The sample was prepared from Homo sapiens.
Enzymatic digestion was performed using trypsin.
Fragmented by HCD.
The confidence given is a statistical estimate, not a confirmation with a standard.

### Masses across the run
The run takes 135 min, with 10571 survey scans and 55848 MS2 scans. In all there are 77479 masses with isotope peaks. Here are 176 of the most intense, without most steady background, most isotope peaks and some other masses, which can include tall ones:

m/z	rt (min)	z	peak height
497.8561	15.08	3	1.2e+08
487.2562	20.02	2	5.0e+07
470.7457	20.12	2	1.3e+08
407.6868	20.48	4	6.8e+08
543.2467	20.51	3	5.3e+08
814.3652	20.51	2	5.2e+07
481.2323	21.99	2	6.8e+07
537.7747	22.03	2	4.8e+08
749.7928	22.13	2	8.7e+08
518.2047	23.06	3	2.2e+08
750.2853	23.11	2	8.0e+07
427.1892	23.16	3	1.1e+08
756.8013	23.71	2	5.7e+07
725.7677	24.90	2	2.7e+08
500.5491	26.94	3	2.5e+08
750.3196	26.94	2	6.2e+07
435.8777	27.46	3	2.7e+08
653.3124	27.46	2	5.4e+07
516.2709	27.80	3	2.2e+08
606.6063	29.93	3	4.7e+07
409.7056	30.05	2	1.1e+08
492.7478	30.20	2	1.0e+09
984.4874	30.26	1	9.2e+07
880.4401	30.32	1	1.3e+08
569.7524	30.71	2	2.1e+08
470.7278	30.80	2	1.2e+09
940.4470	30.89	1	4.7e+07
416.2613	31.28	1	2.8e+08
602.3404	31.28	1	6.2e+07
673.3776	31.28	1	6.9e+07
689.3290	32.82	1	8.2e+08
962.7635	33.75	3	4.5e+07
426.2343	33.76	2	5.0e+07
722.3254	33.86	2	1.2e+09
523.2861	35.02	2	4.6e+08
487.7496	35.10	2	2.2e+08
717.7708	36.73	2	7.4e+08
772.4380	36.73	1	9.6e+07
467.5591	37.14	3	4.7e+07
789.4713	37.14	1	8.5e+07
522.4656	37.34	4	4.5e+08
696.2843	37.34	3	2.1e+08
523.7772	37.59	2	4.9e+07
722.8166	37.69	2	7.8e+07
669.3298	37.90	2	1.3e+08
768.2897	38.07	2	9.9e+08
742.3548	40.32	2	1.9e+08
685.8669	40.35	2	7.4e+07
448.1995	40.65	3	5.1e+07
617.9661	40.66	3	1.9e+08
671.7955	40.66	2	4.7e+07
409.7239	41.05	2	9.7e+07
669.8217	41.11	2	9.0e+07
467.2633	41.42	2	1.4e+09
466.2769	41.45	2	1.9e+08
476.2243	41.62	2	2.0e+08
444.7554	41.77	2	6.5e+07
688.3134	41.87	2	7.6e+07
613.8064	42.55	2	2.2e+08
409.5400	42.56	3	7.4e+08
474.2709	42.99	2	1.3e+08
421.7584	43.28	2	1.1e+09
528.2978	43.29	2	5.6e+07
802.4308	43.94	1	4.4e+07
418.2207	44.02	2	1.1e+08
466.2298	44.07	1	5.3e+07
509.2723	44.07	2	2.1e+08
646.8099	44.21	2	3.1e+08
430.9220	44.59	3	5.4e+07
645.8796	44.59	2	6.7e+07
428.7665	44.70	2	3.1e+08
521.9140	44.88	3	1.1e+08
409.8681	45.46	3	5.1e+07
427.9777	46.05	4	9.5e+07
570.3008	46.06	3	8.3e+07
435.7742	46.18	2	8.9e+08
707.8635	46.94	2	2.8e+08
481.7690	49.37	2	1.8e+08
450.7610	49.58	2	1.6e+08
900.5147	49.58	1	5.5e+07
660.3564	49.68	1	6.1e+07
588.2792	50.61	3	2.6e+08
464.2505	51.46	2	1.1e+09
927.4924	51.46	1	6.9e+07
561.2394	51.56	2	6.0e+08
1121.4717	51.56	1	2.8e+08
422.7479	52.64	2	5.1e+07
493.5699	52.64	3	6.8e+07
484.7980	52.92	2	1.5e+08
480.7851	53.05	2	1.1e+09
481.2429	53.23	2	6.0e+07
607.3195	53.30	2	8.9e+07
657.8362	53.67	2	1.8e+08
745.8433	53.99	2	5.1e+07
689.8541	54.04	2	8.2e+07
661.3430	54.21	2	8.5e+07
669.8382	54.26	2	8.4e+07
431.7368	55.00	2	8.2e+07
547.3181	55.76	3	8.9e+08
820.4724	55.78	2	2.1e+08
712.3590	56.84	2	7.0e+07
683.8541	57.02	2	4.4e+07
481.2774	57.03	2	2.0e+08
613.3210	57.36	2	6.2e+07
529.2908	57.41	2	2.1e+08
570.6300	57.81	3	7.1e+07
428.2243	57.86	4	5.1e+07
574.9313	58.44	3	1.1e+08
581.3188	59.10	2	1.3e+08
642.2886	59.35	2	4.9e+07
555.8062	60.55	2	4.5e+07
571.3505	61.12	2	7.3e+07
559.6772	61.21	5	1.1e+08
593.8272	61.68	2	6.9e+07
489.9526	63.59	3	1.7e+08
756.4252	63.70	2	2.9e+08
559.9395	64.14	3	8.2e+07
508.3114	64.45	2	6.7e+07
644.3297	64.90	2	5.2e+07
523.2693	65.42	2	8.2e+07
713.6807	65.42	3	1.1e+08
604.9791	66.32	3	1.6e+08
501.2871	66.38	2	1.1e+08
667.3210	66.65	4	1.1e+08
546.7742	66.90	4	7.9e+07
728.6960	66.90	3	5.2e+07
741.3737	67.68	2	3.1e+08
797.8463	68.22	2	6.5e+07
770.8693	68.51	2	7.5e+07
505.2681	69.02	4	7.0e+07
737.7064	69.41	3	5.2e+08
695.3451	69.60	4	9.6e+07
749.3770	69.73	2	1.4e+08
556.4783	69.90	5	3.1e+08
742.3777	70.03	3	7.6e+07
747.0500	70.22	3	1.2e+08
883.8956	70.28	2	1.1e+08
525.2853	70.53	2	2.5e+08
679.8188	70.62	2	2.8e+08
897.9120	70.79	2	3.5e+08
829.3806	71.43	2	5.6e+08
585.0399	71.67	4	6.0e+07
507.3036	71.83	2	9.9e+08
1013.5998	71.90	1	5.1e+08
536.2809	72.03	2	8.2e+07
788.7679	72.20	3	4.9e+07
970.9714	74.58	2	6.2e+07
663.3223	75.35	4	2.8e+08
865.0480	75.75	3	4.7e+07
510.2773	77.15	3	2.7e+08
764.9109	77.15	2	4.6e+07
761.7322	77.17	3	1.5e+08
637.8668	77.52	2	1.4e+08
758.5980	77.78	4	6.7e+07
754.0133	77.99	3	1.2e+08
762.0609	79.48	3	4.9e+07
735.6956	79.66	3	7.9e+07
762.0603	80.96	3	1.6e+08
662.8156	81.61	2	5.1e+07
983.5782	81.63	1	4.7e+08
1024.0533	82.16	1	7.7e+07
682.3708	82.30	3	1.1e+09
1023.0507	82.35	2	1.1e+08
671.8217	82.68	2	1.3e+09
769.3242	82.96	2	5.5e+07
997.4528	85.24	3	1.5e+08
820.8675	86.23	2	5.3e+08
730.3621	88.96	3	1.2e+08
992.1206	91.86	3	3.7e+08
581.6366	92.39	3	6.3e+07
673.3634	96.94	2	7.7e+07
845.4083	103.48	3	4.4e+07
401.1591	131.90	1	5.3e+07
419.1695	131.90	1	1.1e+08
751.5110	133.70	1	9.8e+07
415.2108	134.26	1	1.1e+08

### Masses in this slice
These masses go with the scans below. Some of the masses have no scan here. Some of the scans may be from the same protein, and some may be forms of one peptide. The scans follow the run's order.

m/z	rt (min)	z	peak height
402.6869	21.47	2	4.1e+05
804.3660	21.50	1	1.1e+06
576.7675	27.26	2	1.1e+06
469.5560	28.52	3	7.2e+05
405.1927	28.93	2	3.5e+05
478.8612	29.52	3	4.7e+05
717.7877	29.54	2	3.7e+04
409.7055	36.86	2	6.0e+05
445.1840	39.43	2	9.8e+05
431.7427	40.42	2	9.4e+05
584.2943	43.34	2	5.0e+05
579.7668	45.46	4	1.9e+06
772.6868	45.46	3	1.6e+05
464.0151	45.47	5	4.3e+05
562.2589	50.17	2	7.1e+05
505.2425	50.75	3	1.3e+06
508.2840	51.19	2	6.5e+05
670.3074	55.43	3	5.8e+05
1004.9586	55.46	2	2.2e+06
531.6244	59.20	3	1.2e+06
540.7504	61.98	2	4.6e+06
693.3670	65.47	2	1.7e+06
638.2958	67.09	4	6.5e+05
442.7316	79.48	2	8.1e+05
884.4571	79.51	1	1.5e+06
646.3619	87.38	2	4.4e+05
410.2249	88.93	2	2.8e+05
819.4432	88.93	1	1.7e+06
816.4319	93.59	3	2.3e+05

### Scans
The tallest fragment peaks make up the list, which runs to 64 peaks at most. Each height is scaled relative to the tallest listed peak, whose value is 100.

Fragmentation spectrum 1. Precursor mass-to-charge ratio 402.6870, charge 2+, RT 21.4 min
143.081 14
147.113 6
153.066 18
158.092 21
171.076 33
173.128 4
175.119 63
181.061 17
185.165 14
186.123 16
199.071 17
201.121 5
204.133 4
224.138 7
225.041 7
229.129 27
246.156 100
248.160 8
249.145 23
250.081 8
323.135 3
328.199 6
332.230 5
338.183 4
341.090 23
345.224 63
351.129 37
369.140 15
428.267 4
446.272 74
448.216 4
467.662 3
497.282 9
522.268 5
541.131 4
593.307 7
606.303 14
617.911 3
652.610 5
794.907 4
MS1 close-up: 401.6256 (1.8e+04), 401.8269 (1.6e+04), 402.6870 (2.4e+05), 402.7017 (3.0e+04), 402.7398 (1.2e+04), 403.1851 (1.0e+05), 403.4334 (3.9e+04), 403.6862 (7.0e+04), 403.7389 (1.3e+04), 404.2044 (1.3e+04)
Marked peaks: 175.12 -> y1 +R | 246.16 -> y2 +A | 345.22 -> y3 +V | 446.27 -> y4 +T | 606.30 -> y5 +C[Carbamidomethyl] | 199.07 -> b2 +[Gln->pyro-Glu]-QS | 158.09 -> y1-NH3 | 229.13 -> y2-NH3 | 328.20 -> y3-NH3 | 181.06 -> b2-H2O | 341.09 -> b3-H2O | 171.08 -> a2
Likeliest peptide: [Gln->pyro-Glu]-QSC[Carbamidomethyl]TVAR
Posterior probability: 99%

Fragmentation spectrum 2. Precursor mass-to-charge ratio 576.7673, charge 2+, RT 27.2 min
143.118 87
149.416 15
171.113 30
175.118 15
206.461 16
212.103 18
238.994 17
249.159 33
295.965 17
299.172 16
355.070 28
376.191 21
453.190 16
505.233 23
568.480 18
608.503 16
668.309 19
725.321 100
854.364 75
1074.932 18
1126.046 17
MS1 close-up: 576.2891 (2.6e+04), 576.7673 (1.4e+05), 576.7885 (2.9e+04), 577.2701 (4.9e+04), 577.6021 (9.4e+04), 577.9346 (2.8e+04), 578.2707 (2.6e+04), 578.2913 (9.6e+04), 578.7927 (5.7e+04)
Marked peaks: 175.12 -> y1 +R | 376.19 -> y3 +NS | 505.23 -> y4 +E | 668.31 -> y5 +Y | 725.32 -> y6 +G | 854.36 -> y7 +E | 171.11 -> b2 +GL | 299.17 -> b3 +Q | 143.12 -> a2
Likeliest peptide: GLQEGYENSR
Posterior probability: 99%

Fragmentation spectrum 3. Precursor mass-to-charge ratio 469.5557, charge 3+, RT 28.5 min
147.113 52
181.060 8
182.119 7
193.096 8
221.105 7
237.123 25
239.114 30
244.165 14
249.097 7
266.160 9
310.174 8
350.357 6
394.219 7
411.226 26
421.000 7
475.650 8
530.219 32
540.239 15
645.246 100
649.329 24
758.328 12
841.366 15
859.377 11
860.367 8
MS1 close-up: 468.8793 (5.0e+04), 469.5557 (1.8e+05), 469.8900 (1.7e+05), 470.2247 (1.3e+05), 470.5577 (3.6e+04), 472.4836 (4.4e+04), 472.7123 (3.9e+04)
Marked peaks: 147.11 -> y1 +K | 310.17 -> y2 +Y | 411.23 -> y3 +T | 649.33 -> y5 +TH | 530.22 -> b4 | 645.25 -> b5 +D | 758.33 -> b6 +I | 859.38 -> b7 +T | 841.37 -> b7-H2O | 540.24 -> b9-H2O^2+ | 221.11 -> int(TH-H2O) | 239.11 -> int(TH)
Likeliest peptide: DEREDITHTYK
Posterior probability: 99%

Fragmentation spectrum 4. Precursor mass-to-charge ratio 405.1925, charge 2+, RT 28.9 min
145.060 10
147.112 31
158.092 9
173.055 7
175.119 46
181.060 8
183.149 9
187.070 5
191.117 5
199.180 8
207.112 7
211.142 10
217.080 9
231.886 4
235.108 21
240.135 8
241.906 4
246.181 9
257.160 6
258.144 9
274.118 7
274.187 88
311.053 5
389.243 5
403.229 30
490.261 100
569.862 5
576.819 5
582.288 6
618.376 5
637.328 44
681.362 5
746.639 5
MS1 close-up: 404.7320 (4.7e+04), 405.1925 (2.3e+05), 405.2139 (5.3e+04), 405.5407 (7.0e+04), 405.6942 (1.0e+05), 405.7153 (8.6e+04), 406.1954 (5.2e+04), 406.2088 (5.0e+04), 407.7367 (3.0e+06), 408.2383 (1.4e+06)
Marked peaks: 175.12 -> y1 +R | 274.19 -> y2 +V | 403.23 -> y3 +E | 490.26 -> y4 +S | 637.33 -> y5 +F | 173.06 -> b2 +GD | 158.09 -> y1-NH3 | 257.16 -> y2-NH3 | 145.06 -> a2 | 207.11 -> int(FS-CO) | 217.08 -> int(SE) | 235.11 -> int(FS)
Likeliest peptide: GDFSEVR
Posterior probability: 99%

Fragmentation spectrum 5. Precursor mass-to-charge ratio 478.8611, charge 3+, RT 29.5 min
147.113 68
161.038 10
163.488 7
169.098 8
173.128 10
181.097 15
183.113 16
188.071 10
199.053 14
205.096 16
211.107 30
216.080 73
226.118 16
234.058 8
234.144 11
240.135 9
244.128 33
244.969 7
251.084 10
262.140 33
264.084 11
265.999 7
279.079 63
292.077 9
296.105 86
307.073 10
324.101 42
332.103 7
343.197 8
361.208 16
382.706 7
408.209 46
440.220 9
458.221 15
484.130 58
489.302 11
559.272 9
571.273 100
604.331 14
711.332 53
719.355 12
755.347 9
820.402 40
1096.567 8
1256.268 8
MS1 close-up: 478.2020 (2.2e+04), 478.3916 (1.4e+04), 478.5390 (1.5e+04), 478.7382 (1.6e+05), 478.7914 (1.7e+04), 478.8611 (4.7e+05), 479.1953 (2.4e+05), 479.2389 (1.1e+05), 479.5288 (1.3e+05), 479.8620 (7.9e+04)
Marked peaks: 147.11 -> y1 +K | 262.14 -> y2 +D | 361.21 -> y3 +V | 489.30 -> y4 +K | 604.33 -> y5 +D | 719.36 -> y6 +D | 820.40 -> y7 +T | 324.10 -> b2 +C[Carbamidomethyl]Y | 484.13 -> b3 +C[Carbamidomethyl] | 244.13 -> y2-H2O | 343.20 -> y3-H2O | 296.11 -> a2 | 458.22 -> int(DDKV)
Likeliest peptide: C[Carbamidomethyl]YC[Carbamidomethyl]MTDDKVDK
Posterior probability: 99%

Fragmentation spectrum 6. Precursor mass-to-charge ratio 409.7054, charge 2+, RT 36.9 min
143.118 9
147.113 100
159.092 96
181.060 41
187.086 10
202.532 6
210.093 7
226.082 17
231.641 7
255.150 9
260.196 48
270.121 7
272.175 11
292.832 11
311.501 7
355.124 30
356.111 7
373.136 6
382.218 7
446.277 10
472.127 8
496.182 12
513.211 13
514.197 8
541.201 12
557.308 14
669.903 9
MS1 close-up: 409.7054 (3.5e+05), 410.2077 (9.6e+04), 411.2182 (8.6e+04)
Marked peaks: 147.11 -> y1 +K | 260.20 -> y2 +I | 446.28 -> y3 +W | 373.14 -> b4 | 355.12 -> b4-H2O | 541.20 -> b5-H2O | 159.09 -> immonium W
Likeliest peptide: GDEAWIK
Posterior probability: 85%

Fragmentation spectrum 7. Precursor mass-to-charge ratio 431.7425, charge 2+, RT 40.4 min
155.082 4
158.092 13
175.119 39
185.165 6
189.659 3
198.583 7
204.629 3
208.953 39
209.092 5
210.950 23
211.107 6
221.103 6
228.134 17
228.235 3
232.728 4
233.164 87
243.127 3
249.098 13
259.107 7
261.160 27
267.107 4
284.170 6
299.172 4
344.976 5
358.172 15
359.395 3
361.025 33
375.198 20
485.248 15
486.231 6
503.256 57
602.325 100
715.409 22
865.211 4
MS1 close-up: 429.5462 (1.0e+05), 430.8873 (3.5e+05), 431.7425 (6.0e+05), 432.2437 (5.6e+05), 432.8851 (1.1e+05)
Marked peaks: 175.12 -> y1 +R | 375.20 -> y3 +AE | 503.26 -> y4 +Q | 602.33 -> y5 +V | 715.41 -> y6 +L | 261.16 -> b2 +FL | 158.09 -> y1-NH3 | 358.17 -> y3-NH3 | 485.25 -> y4-H2O | 486.23 -> y4-NH3 | 243.13 -> y4-H2O^2+ | 233.16 -> a2 | 228.13 -> int(VQ) | 299.17 -> int(VQA)
Likeliest peptide: FLVQAER
Posterior probability: 99%

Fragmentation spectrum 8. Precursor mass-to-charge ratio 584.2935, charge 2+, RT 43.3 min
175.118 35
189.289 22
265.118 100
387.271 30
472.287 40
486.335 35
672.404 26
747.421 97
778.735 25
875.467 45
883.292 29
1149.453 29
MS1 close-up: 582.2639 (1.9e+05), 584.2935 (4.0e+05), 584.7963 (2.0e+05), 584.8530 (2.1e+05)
Marked peaks: 175.12 -> y1 +R | 387.27 -> y3 +VL | 486.34 -> y4 +V | 747.42 -> y6 +C[Carbamidomethyl]T | 875.47 -> y7 +Q | 265.12 -> a2
Likeliest peptide: YEQC[Carbamidomethyl]TVVLR
Posterior probability: 99%

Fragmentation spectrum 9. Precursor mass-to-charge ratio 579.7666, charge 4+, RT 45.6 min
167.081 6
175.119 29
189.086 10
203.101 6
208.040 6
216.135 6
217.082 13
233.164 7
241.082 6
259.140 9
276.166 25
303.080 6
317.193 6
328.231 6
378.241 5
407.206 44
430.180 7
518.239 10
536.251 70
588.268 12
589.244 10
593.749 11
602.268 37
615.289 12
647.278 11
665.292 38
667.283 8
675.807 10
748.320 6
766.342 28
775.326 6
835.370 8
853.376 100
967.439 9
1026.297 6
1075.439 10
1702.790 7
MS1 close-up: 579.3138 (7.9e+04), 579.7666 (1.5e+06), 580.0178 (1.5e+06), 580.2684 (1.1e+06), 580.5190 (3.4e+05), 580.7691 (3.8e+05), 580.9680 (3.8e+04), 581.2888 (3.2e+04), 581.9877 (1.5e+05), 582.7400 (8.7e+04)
Marked peaks: 175.12 -> y1 +R | 276.17 -> y2 +T | 407.21 -> y3 +M | 536.25 -> y4 +E | 665.29 -> y5 +E | 766.34 -> y6 +T | 853.38 -> y7 +S | 216.14 -> b2 +KS | 589.24 -> b5 +EED | 602.27 -> b10^2+ | 675.81 -> b11^2+ +F | 259.14 -> y2-NH3 | 518.24 -> y4-H2O | 647.28 -> y5-H2O | 835.37 -> y7-H2O | 593.75 -> b10-NH3^2+ | 667.28 -> b11-NH3^2+ | 189.09 -> int(ST) | 217.08 -> int(SE)
Likeliest peptide: KSEEDGKEYHFISTEEMTR
Posterior probability: 99%

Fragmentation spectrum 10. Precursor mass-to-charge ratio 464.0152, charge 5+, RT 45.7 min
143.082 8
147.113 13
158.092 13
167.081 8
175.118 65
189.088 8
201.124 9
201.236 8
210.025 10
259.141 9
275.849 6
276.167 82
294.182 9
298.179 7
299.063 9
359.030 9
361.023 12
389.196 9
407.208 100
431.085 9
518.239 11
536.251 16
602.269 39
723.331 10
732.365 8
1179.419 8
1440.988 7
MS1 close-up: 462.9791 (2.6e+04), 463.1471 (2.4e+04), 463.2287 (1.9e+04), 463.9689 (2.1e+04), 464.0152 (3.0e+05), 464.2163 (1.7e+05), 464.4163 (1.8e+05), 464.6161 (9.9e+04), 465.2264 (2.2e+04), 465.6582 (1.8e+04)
Same neutral mass as scan 9, in a different charge state and at about the same time. The peaks in common include that scan's b10^2+, y1, y2, y3 and y4.
Marked peaks: 175.12 -> y1 +R | 276.17 -> y2 +T | 407.21 -> y3 +M | 536.25 -> y4 +E | 602.27 -> b10^2+ | 158.09 -> y1-NH3 | 259.14 -> y2-NH3 | 389.20 -> y3-H2O | 518.24 -> y4-H2O | 189.09 -> int(ST) | 201.12 -> int(IS)
Likeliest peptide: KSEEDGKEYHFISTEEMTR
Posterior probability: 90%

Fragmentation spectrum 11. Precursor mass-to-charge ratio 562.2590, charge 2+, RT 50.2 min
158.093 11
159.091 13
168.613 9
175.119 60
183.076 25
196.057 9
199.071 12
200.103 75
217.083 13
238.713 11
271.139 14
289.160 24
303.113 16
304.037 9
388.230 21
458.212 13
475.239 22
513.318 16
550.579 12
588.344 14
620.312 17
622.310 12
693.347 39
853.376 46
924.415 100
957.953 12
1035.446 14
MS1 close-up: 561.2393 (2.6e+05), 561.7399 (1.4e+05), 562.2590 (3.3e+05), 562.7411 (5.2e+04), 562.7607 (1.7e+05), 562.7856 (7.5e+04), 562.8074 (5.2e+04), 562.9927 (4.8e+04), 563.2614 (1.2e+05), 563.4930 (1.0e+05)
Marked peaks: 175.12 -> y1 +R | 289.16 -> y2 +N | 475.24 -> y3 +W | 622.31 -> y4 +F | 693.35 -> y5 +A | 853.38 -> y6 +C[Carbamidomethyl] | 924.42 -> y7 +A | 200.10 -> b2 +AQ | 271.14 -> b3 +A | 158.09 -> y1-NH3 | 458.21 -> y3-NH3 | 1035.45 -> y8-NH3 | 183.08 -> b2-NH3 | 303.11 -> int(AC[Carbamidomethyl]A) | 159.09 -> immonium W
Likeliest peptide: AQAC[Carbamidomethyl]AFWNR
Posterior probability: 99%

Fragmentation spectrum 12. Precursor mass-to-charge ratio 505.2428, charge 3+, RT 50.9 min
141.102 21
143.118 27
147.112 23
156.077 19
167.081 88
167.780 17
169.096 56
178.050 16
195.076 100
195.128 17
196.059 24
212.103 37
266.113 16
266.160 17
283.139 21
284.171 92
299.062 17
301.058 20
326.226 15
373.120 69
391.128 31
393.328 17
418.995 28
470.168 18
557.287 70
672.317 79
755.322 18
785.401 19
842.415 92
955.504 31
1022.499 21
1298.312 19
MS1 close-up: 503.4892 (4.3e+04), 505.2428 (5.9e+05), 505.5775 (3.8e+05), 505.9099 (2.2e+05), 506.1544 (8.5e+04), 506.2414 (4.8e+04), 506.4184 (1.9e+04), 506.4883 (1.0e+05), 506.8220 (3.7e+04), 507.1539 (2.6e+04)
Marked peaks: 147.11 -> y1 +K | 284.17 -> y2 +H | 557.29 -> y4 +C[Carbamidomethyl]L | 672.32 -> y5 +D | 785.40 -> y6 +I | 955.50 -> y8 +LG | 391.13 -> b3 +EM[Oxidation]N | 842.42 -> b8 | 266.16 -> y2-H2O | 373.12 -> b3-H2O | 470.17 -> b4-H2O | 141.10 -> int(PA-CO) | 169.10 -> int(PA) | 212.10 -> int(NP) | 283.14 -> int(NPA)
Likeliest peptide: EM[Oxidation]NPALGIDC[Carbamidomethyl]LHK
Posterior probability: 99%

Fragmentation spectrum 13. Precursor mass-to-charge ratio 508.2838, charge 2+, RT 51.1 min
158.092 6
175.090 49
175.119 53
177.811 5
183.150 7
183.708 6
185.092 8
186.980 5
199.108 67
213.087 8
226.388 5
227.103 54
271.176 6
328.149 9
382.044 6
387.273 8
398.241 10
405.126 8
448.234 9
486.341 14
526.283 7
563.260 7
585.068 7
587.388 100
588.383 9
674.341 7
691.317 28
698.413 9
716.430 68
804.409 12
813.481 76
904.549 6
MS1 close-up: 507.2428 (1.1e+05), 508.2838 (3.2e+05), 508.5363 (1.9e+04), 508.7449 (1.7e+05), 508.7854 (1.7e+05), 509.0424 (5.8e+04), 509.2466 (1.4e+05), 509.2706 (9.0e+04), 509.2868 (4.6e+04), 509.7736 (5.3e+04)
Marked peaks: 175.12 -> y1 +R | 387.27 -> y3 +VI | 486.34 -> y4 +V | 587.39 -> y5 +T | 716.43 -> y6 +E | 813.48 -> y7 +P | 158.09 -> y1-NH3 | 271.18 -> y2-NH3 | 398.24 -> y7-H2O^2+ | 175.09 -> a2 | 199.11 -> int(PE-CO) | 227.10 -> int(PE) | 328.15 -> int(PET)
Likeliest peptide: AMPETVVIR
Posterior probability: 99%

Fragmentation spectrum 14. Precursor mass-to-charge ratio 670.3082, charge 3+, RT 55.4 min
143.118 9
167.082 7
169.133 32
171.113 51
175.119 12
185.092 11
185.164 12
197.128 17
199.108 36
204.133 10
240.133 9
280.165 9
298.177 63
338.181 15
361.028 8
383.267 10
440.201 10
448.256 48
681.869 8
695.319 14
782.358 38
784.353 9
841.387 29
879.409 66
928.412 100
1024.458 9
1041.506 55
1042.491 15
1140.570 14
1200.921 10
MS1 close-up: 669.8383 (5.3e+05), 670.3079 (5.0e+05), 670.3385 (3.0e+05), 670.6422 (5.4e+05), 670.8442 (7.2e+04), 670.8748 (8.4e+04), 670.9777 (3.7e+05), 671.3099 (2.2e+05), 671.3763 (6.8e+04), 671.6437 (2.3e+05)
Marked peaks: 204.13 -> y2 +GK | 448.26 -> y4 +PF | 695.32 -> y6 +C[Carbamidomethyl]S | 782.36 -> y7 +S | 879.41 -> y8 +P | 440.20 -> y8^2+ | 171.11 -> b2 +VA | 240.13 -> b3-H2O | 143.12 -> a2
Likeliest peptide: VASMAQSAPSEAPSC[Carbamidomethyl]SPFGK
Posterior probability: 90%

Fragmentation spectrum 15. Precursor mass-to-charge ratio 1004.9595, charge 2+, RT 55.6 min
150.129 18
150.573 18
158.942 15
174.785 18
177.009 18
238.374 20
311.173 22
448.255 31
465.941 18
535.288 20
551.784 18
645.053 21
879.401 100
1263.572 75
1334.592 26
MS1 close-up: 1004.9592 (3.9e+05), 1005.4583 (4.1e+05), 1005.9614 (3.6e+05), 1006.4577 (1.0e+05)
Marked peaks: 448.26 -> y4 | 535.29 -> y5 +S | 879.40 -> y8 +PSC[Carbamidomethyl] | 1263.57 -> y12 | 1334.59 -> y13 +A
Likeliest peptide: VASMAQSAPSEAPSC[Carbamidomethyl]SPFGK
Posterior probability: 90%

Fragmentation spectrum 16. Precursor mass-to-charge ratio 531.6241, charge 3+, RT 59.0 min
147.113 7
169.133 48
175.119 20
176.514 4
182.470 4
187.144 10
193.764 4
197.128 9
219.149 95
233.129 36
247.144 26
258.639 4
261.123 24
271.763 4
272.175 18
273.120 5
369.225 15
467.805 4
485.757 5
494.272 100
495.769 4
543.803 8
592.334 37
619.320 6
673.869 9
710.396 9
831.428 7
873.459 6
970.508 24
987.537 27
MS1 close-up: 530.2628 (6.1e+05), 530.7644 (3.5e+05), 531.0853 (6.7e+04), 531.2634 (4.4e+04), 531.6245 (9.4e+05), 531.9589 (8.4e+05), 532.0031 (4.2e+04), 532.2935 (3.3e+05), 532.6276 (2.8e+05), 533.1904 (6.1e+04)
Marked peaks: 175.12 -> y1 +R | 272.18 -> y2 +P | 369.23 -> y3 +P | 987.54 -> y8 | 494.27 -> y8^2+ | 543.80 -> y9^2+ +V | 592.33 -> y10^2+ +P | 673.87 -> y11^2+ +Y | 247.14 -> b2 +FV | 710.40 -> y6-NH3 | 873.46 -> y7-NH3 | 970.51 -> y8-NH3 | 485.76 -> y8-NH3^2+ | 219.15 -> a2 | 169.13 -> int(PV-CO) | 197.13 -> int(PV) | 233.13 -> int(YP-CO) | 261.12 -> int(YP) | 619.32 -> int(PYTTR)
Likeliest peptide: FVYPVPYTTRPPR
Posterior probability: 99%

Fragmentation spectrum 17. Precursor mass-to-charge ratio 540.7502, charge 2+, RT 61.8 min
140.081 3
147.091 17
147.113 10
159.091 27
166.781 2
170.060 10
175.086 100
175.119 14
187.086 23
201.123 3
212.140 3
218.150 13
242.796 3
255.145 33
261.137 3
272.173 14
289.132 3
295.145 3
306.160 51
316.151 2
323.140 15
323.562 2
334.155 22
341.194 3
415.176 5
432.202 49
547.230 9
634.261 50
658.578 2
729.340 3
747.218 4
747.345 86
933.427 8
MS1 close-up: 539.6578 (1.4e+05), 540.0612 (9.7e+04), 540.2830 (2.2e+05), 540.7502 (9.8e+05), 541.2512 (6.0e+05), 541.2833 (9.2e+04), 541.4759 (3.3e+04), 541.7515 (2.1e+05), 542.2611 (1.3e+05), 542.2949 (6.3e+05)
Marked peaks: 175.12 -> y1 +R | 272.17 -> y2 +P | 432.20 -> y3 +C[Carbamidomethyl] | 547.23 -> y4 +D | 634.26 -> y5 +S | 747.35 -> y6 +L | 933.43 -> y7 +W | 334.16 -> b2 +FW | 255.15 -> y2-NH3 | 415.18 -> y3-NH3 | 729.34 -> y6-H2O | 306.16 -> a2 | 201.12 -> int(LS) | 316.15 -> int(LSD) | 159.09 -> immonium W
Likeliest peptide: FWLSDC[Carbamidomethyl]PR
Posterior probability: 99%

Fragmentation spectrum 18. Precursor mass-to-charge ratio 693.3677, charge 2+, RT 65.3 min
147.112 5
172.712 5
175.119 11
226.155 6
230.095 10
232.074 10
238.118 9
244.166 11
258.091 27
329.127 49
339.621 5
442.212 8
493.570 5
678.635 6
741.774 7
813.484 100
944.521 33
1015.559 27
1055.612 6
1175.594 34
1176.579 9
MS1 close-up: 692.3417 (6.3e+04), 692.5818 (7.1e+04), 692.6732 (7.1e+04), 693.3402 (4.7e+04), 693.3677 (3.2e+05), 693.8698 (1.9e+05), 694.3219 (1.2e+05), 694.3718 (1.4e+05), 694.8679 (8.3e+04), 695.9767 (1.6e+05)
Marked peaks: 175.12 -> y1 +R | 813.48 -> y7 | 944.52 -> y8 +M | 1015.56 -> y9 +A | 1175.59 -> y10 +C[Carbamidomethyl] | 442.21 -> b4 | 230.10 -> int(PC[Carbamidomethyl]-CO) | 232.07 -> int(C[Carbamidomethyl]A) | 258.09 -> int(PC[Carbamidomethyl]) | 329.13 -> int(PC[Carbamidomethyl]A)
Likeliest peptide: IPC[Carbamidomethyl]AMPETVVIR
Posterior probability: 90%

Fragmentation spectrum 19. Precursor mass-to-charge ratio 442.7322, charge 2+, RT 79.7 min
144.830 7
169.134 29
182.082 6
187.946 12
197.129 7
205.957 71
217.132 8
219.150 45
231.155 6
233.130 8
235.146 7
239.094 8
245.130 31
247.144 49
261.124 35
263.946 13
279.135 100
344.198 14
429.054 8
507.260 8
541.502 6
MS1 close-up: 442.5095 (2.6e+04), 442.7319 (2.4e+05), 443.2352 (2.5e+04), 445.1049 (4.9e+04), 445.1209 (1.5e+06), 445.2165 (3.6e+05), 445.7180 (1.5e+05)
Marked peaks: 182.08 -> y1 +Y | 279.14 -> y2 +P | 247.14 -> b2 +FV | 507.26 -> b4 +YP | 261.12 -> y2-H2O | 219.15 -> a2 | 169.13 -> int(PV-CO) | 197.13 -> int(PV)
Likeliest peptide: FVYPVPY
Posterior probability: 98%

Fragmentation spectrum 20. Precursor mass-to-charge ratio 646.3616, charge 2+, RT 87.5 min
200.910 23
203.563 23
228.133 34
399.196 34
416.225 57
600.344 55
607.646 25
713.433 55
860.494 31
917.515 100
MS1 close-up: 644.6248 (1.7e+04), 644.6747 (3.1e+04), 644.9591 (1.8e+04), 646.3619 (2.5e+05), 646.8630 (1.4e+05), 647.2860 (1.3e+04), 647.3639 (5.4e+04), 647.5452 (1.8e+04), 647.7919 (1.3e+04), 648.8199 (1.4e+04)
Marked peaks: 416.23 -> y4 | 600.34 -> y6 +AL | 713.43 -> y7 +L | 860.49 -> y8 +F | 917.52 -> y9 +G | 228.13 -> b3 +VGA | 399.20 -> y4-NH3
Likeliest peptide: VGAFGFLALPGSR
Posterior probability: 99%

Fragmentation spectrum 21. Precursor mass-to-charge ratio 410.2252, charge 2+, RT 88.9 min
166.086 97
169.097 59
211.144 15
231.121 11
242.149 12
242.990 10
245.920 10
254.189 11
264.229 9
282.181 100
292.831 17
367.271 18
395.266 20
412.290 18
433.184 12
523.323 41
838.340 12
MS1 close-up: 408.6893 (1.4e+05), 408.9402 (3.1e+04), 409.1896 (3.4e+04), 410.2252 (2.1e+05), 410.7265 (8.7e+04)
Marked peaks: 166.09 -> y1 +F | 211.14 -> b2 +LP | 282.18 -> b3 +A | 395.27 -> b4 +L | 523.32 -> b5 +Q | 254.19 -> a3 | 367.27 -> a4 | 169.10 -> int(PA) | 242.15 -> int(LQ)
Likeliest peptide: LPALQMF
Posterior probability: 98%

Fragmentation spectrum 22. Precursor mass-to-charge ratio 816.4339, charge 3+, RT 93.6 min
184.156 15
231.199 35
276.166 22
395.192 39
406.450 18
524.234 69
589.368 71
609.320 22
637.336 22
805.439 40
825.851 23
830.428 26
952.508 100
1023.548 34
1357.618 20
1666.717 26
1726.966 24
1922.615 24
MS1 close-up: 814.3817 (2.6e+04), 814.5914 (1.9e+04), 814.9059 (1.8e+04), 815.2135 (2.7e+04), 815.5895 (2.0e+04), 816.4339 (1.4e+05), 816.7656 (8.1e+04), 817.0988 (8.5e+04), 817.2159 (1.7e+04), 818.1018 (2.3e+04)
Marked peaks: 276.17 -> y2 +TR | 589.37 -> y5 +SLI | 805.44 -> y7 +TD | 952.51 -> y8 +F | 1023.55 -> y9 +A | 830.43 -> y15^2+ | 395.19 -> int(PPAE) | 524.23 -> int(PPAEE)
Likeliest peptide: FVATQAAVPPAEELAFTDSLITR
Posterior probability: 90%

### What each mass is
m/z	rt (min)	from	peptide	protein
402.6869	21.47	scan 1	[Gln->pyro-Glu]-QSC[Carbamidomethyl]TVAR	MPP1
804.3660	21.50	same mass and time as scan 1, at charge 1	[Gln->pyro-Glu]-QSC[Carbamidomethyl]TVAR	MPP1
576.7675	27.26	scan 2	GLQEGYENSR	UBE2O
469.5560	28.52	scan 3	DEREDITHTYK	TGM2
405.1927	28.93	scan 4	GDFSEVR	SELENOO
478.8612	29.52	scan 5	C[Carbamidomethyl]YC[Carbamidomethyl]MTDDKVDK	ANK1
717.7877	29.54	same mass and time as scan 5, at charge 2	C[Carbamidomethyl]YC[Carbamidomethyl]MTDDKVDK	ANK1
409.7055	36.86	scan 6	GDEAWIK	TTN
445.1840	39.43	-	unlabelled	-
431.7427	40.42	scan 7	FLVQAER	ACHE
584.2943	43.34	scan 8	YEQC[Carbamidomethyl]TVVLR	SELENOO
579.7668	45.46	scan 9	KSEEDGKEYHFISTEEMTR	MPP1
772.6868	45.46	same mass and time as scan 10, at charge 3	KSEEDGKEYHFISTEEMTR	MPP1
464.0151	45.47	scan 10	KSEEDGKEYHFISTEEMTR	MPP1
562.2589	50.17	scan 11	AQAC[Carbamidomethyl]AFWNR	ACHE
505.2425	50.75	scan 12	EM[Oxidation]NPALGIDC[Carbamidomethyl]LHK	CCT5
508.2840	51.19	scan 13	AMPETVVIR	ANK1
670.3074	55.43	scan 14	VASMAQSAPSEAPSC[Carbamidomethyl]SPFGK	MPP1
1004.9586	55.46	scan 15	VASMAQSAPSEAPSC[Carbamidomethyl]SPFGK	MPP1
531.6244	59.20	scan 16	FVYPVPYTTRPPR	MPP1
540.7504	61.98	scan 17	FWLSDC[Carbamidomethyl]PR	ANK1
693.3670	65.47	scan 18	IPC[Carbamidomethyl]AMPETVVIR	ANK1
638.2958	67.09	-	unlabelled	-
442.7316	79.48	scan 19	FVYPVPY	MPP1
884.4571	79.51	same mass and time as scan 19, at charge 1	FVYPVPY	MPP1
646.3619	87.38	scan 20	VGAFGFLALPGSR	ACHE
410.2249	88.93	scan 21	LPALQMF	MPP1
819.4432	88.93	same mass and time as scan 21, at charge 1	LPALQMF	MPP1
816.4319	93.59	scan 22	FVATQAAVPPAEELAFTDSLITR	RABGGTA

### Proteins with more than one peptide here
- Scans 1, 9, 10, 14, 15, 16, 19 and 21: 6 peptides of 55 kDa erythrocyte membrane protein (MPP1, Q00013). These scans cover residues 92-98, 156-162, 228-247 and 310-341 of its 466 residues.
- Scans 4 and 8: 2 peptides of Protein adenylyltransferase SelO, mitochondrial (SELENOO, Q9BVL4). These scans cover residues 238-246 and 611-617 of its 669 residues.
- Scans 5, 13, 17 and 18: 4 peptides of Ankyrin-1 (ANK1, P16157). These scans cover residues 862-873, 1211-1218 and 1258-1268 of its 1881 residues.
- Scans 7, 11 and 20: 3 peptides of Acetylcholinesterase (ACHE, P22303). These scans cover residues 168-174, 184-196 and 557-565 of its 614 residues.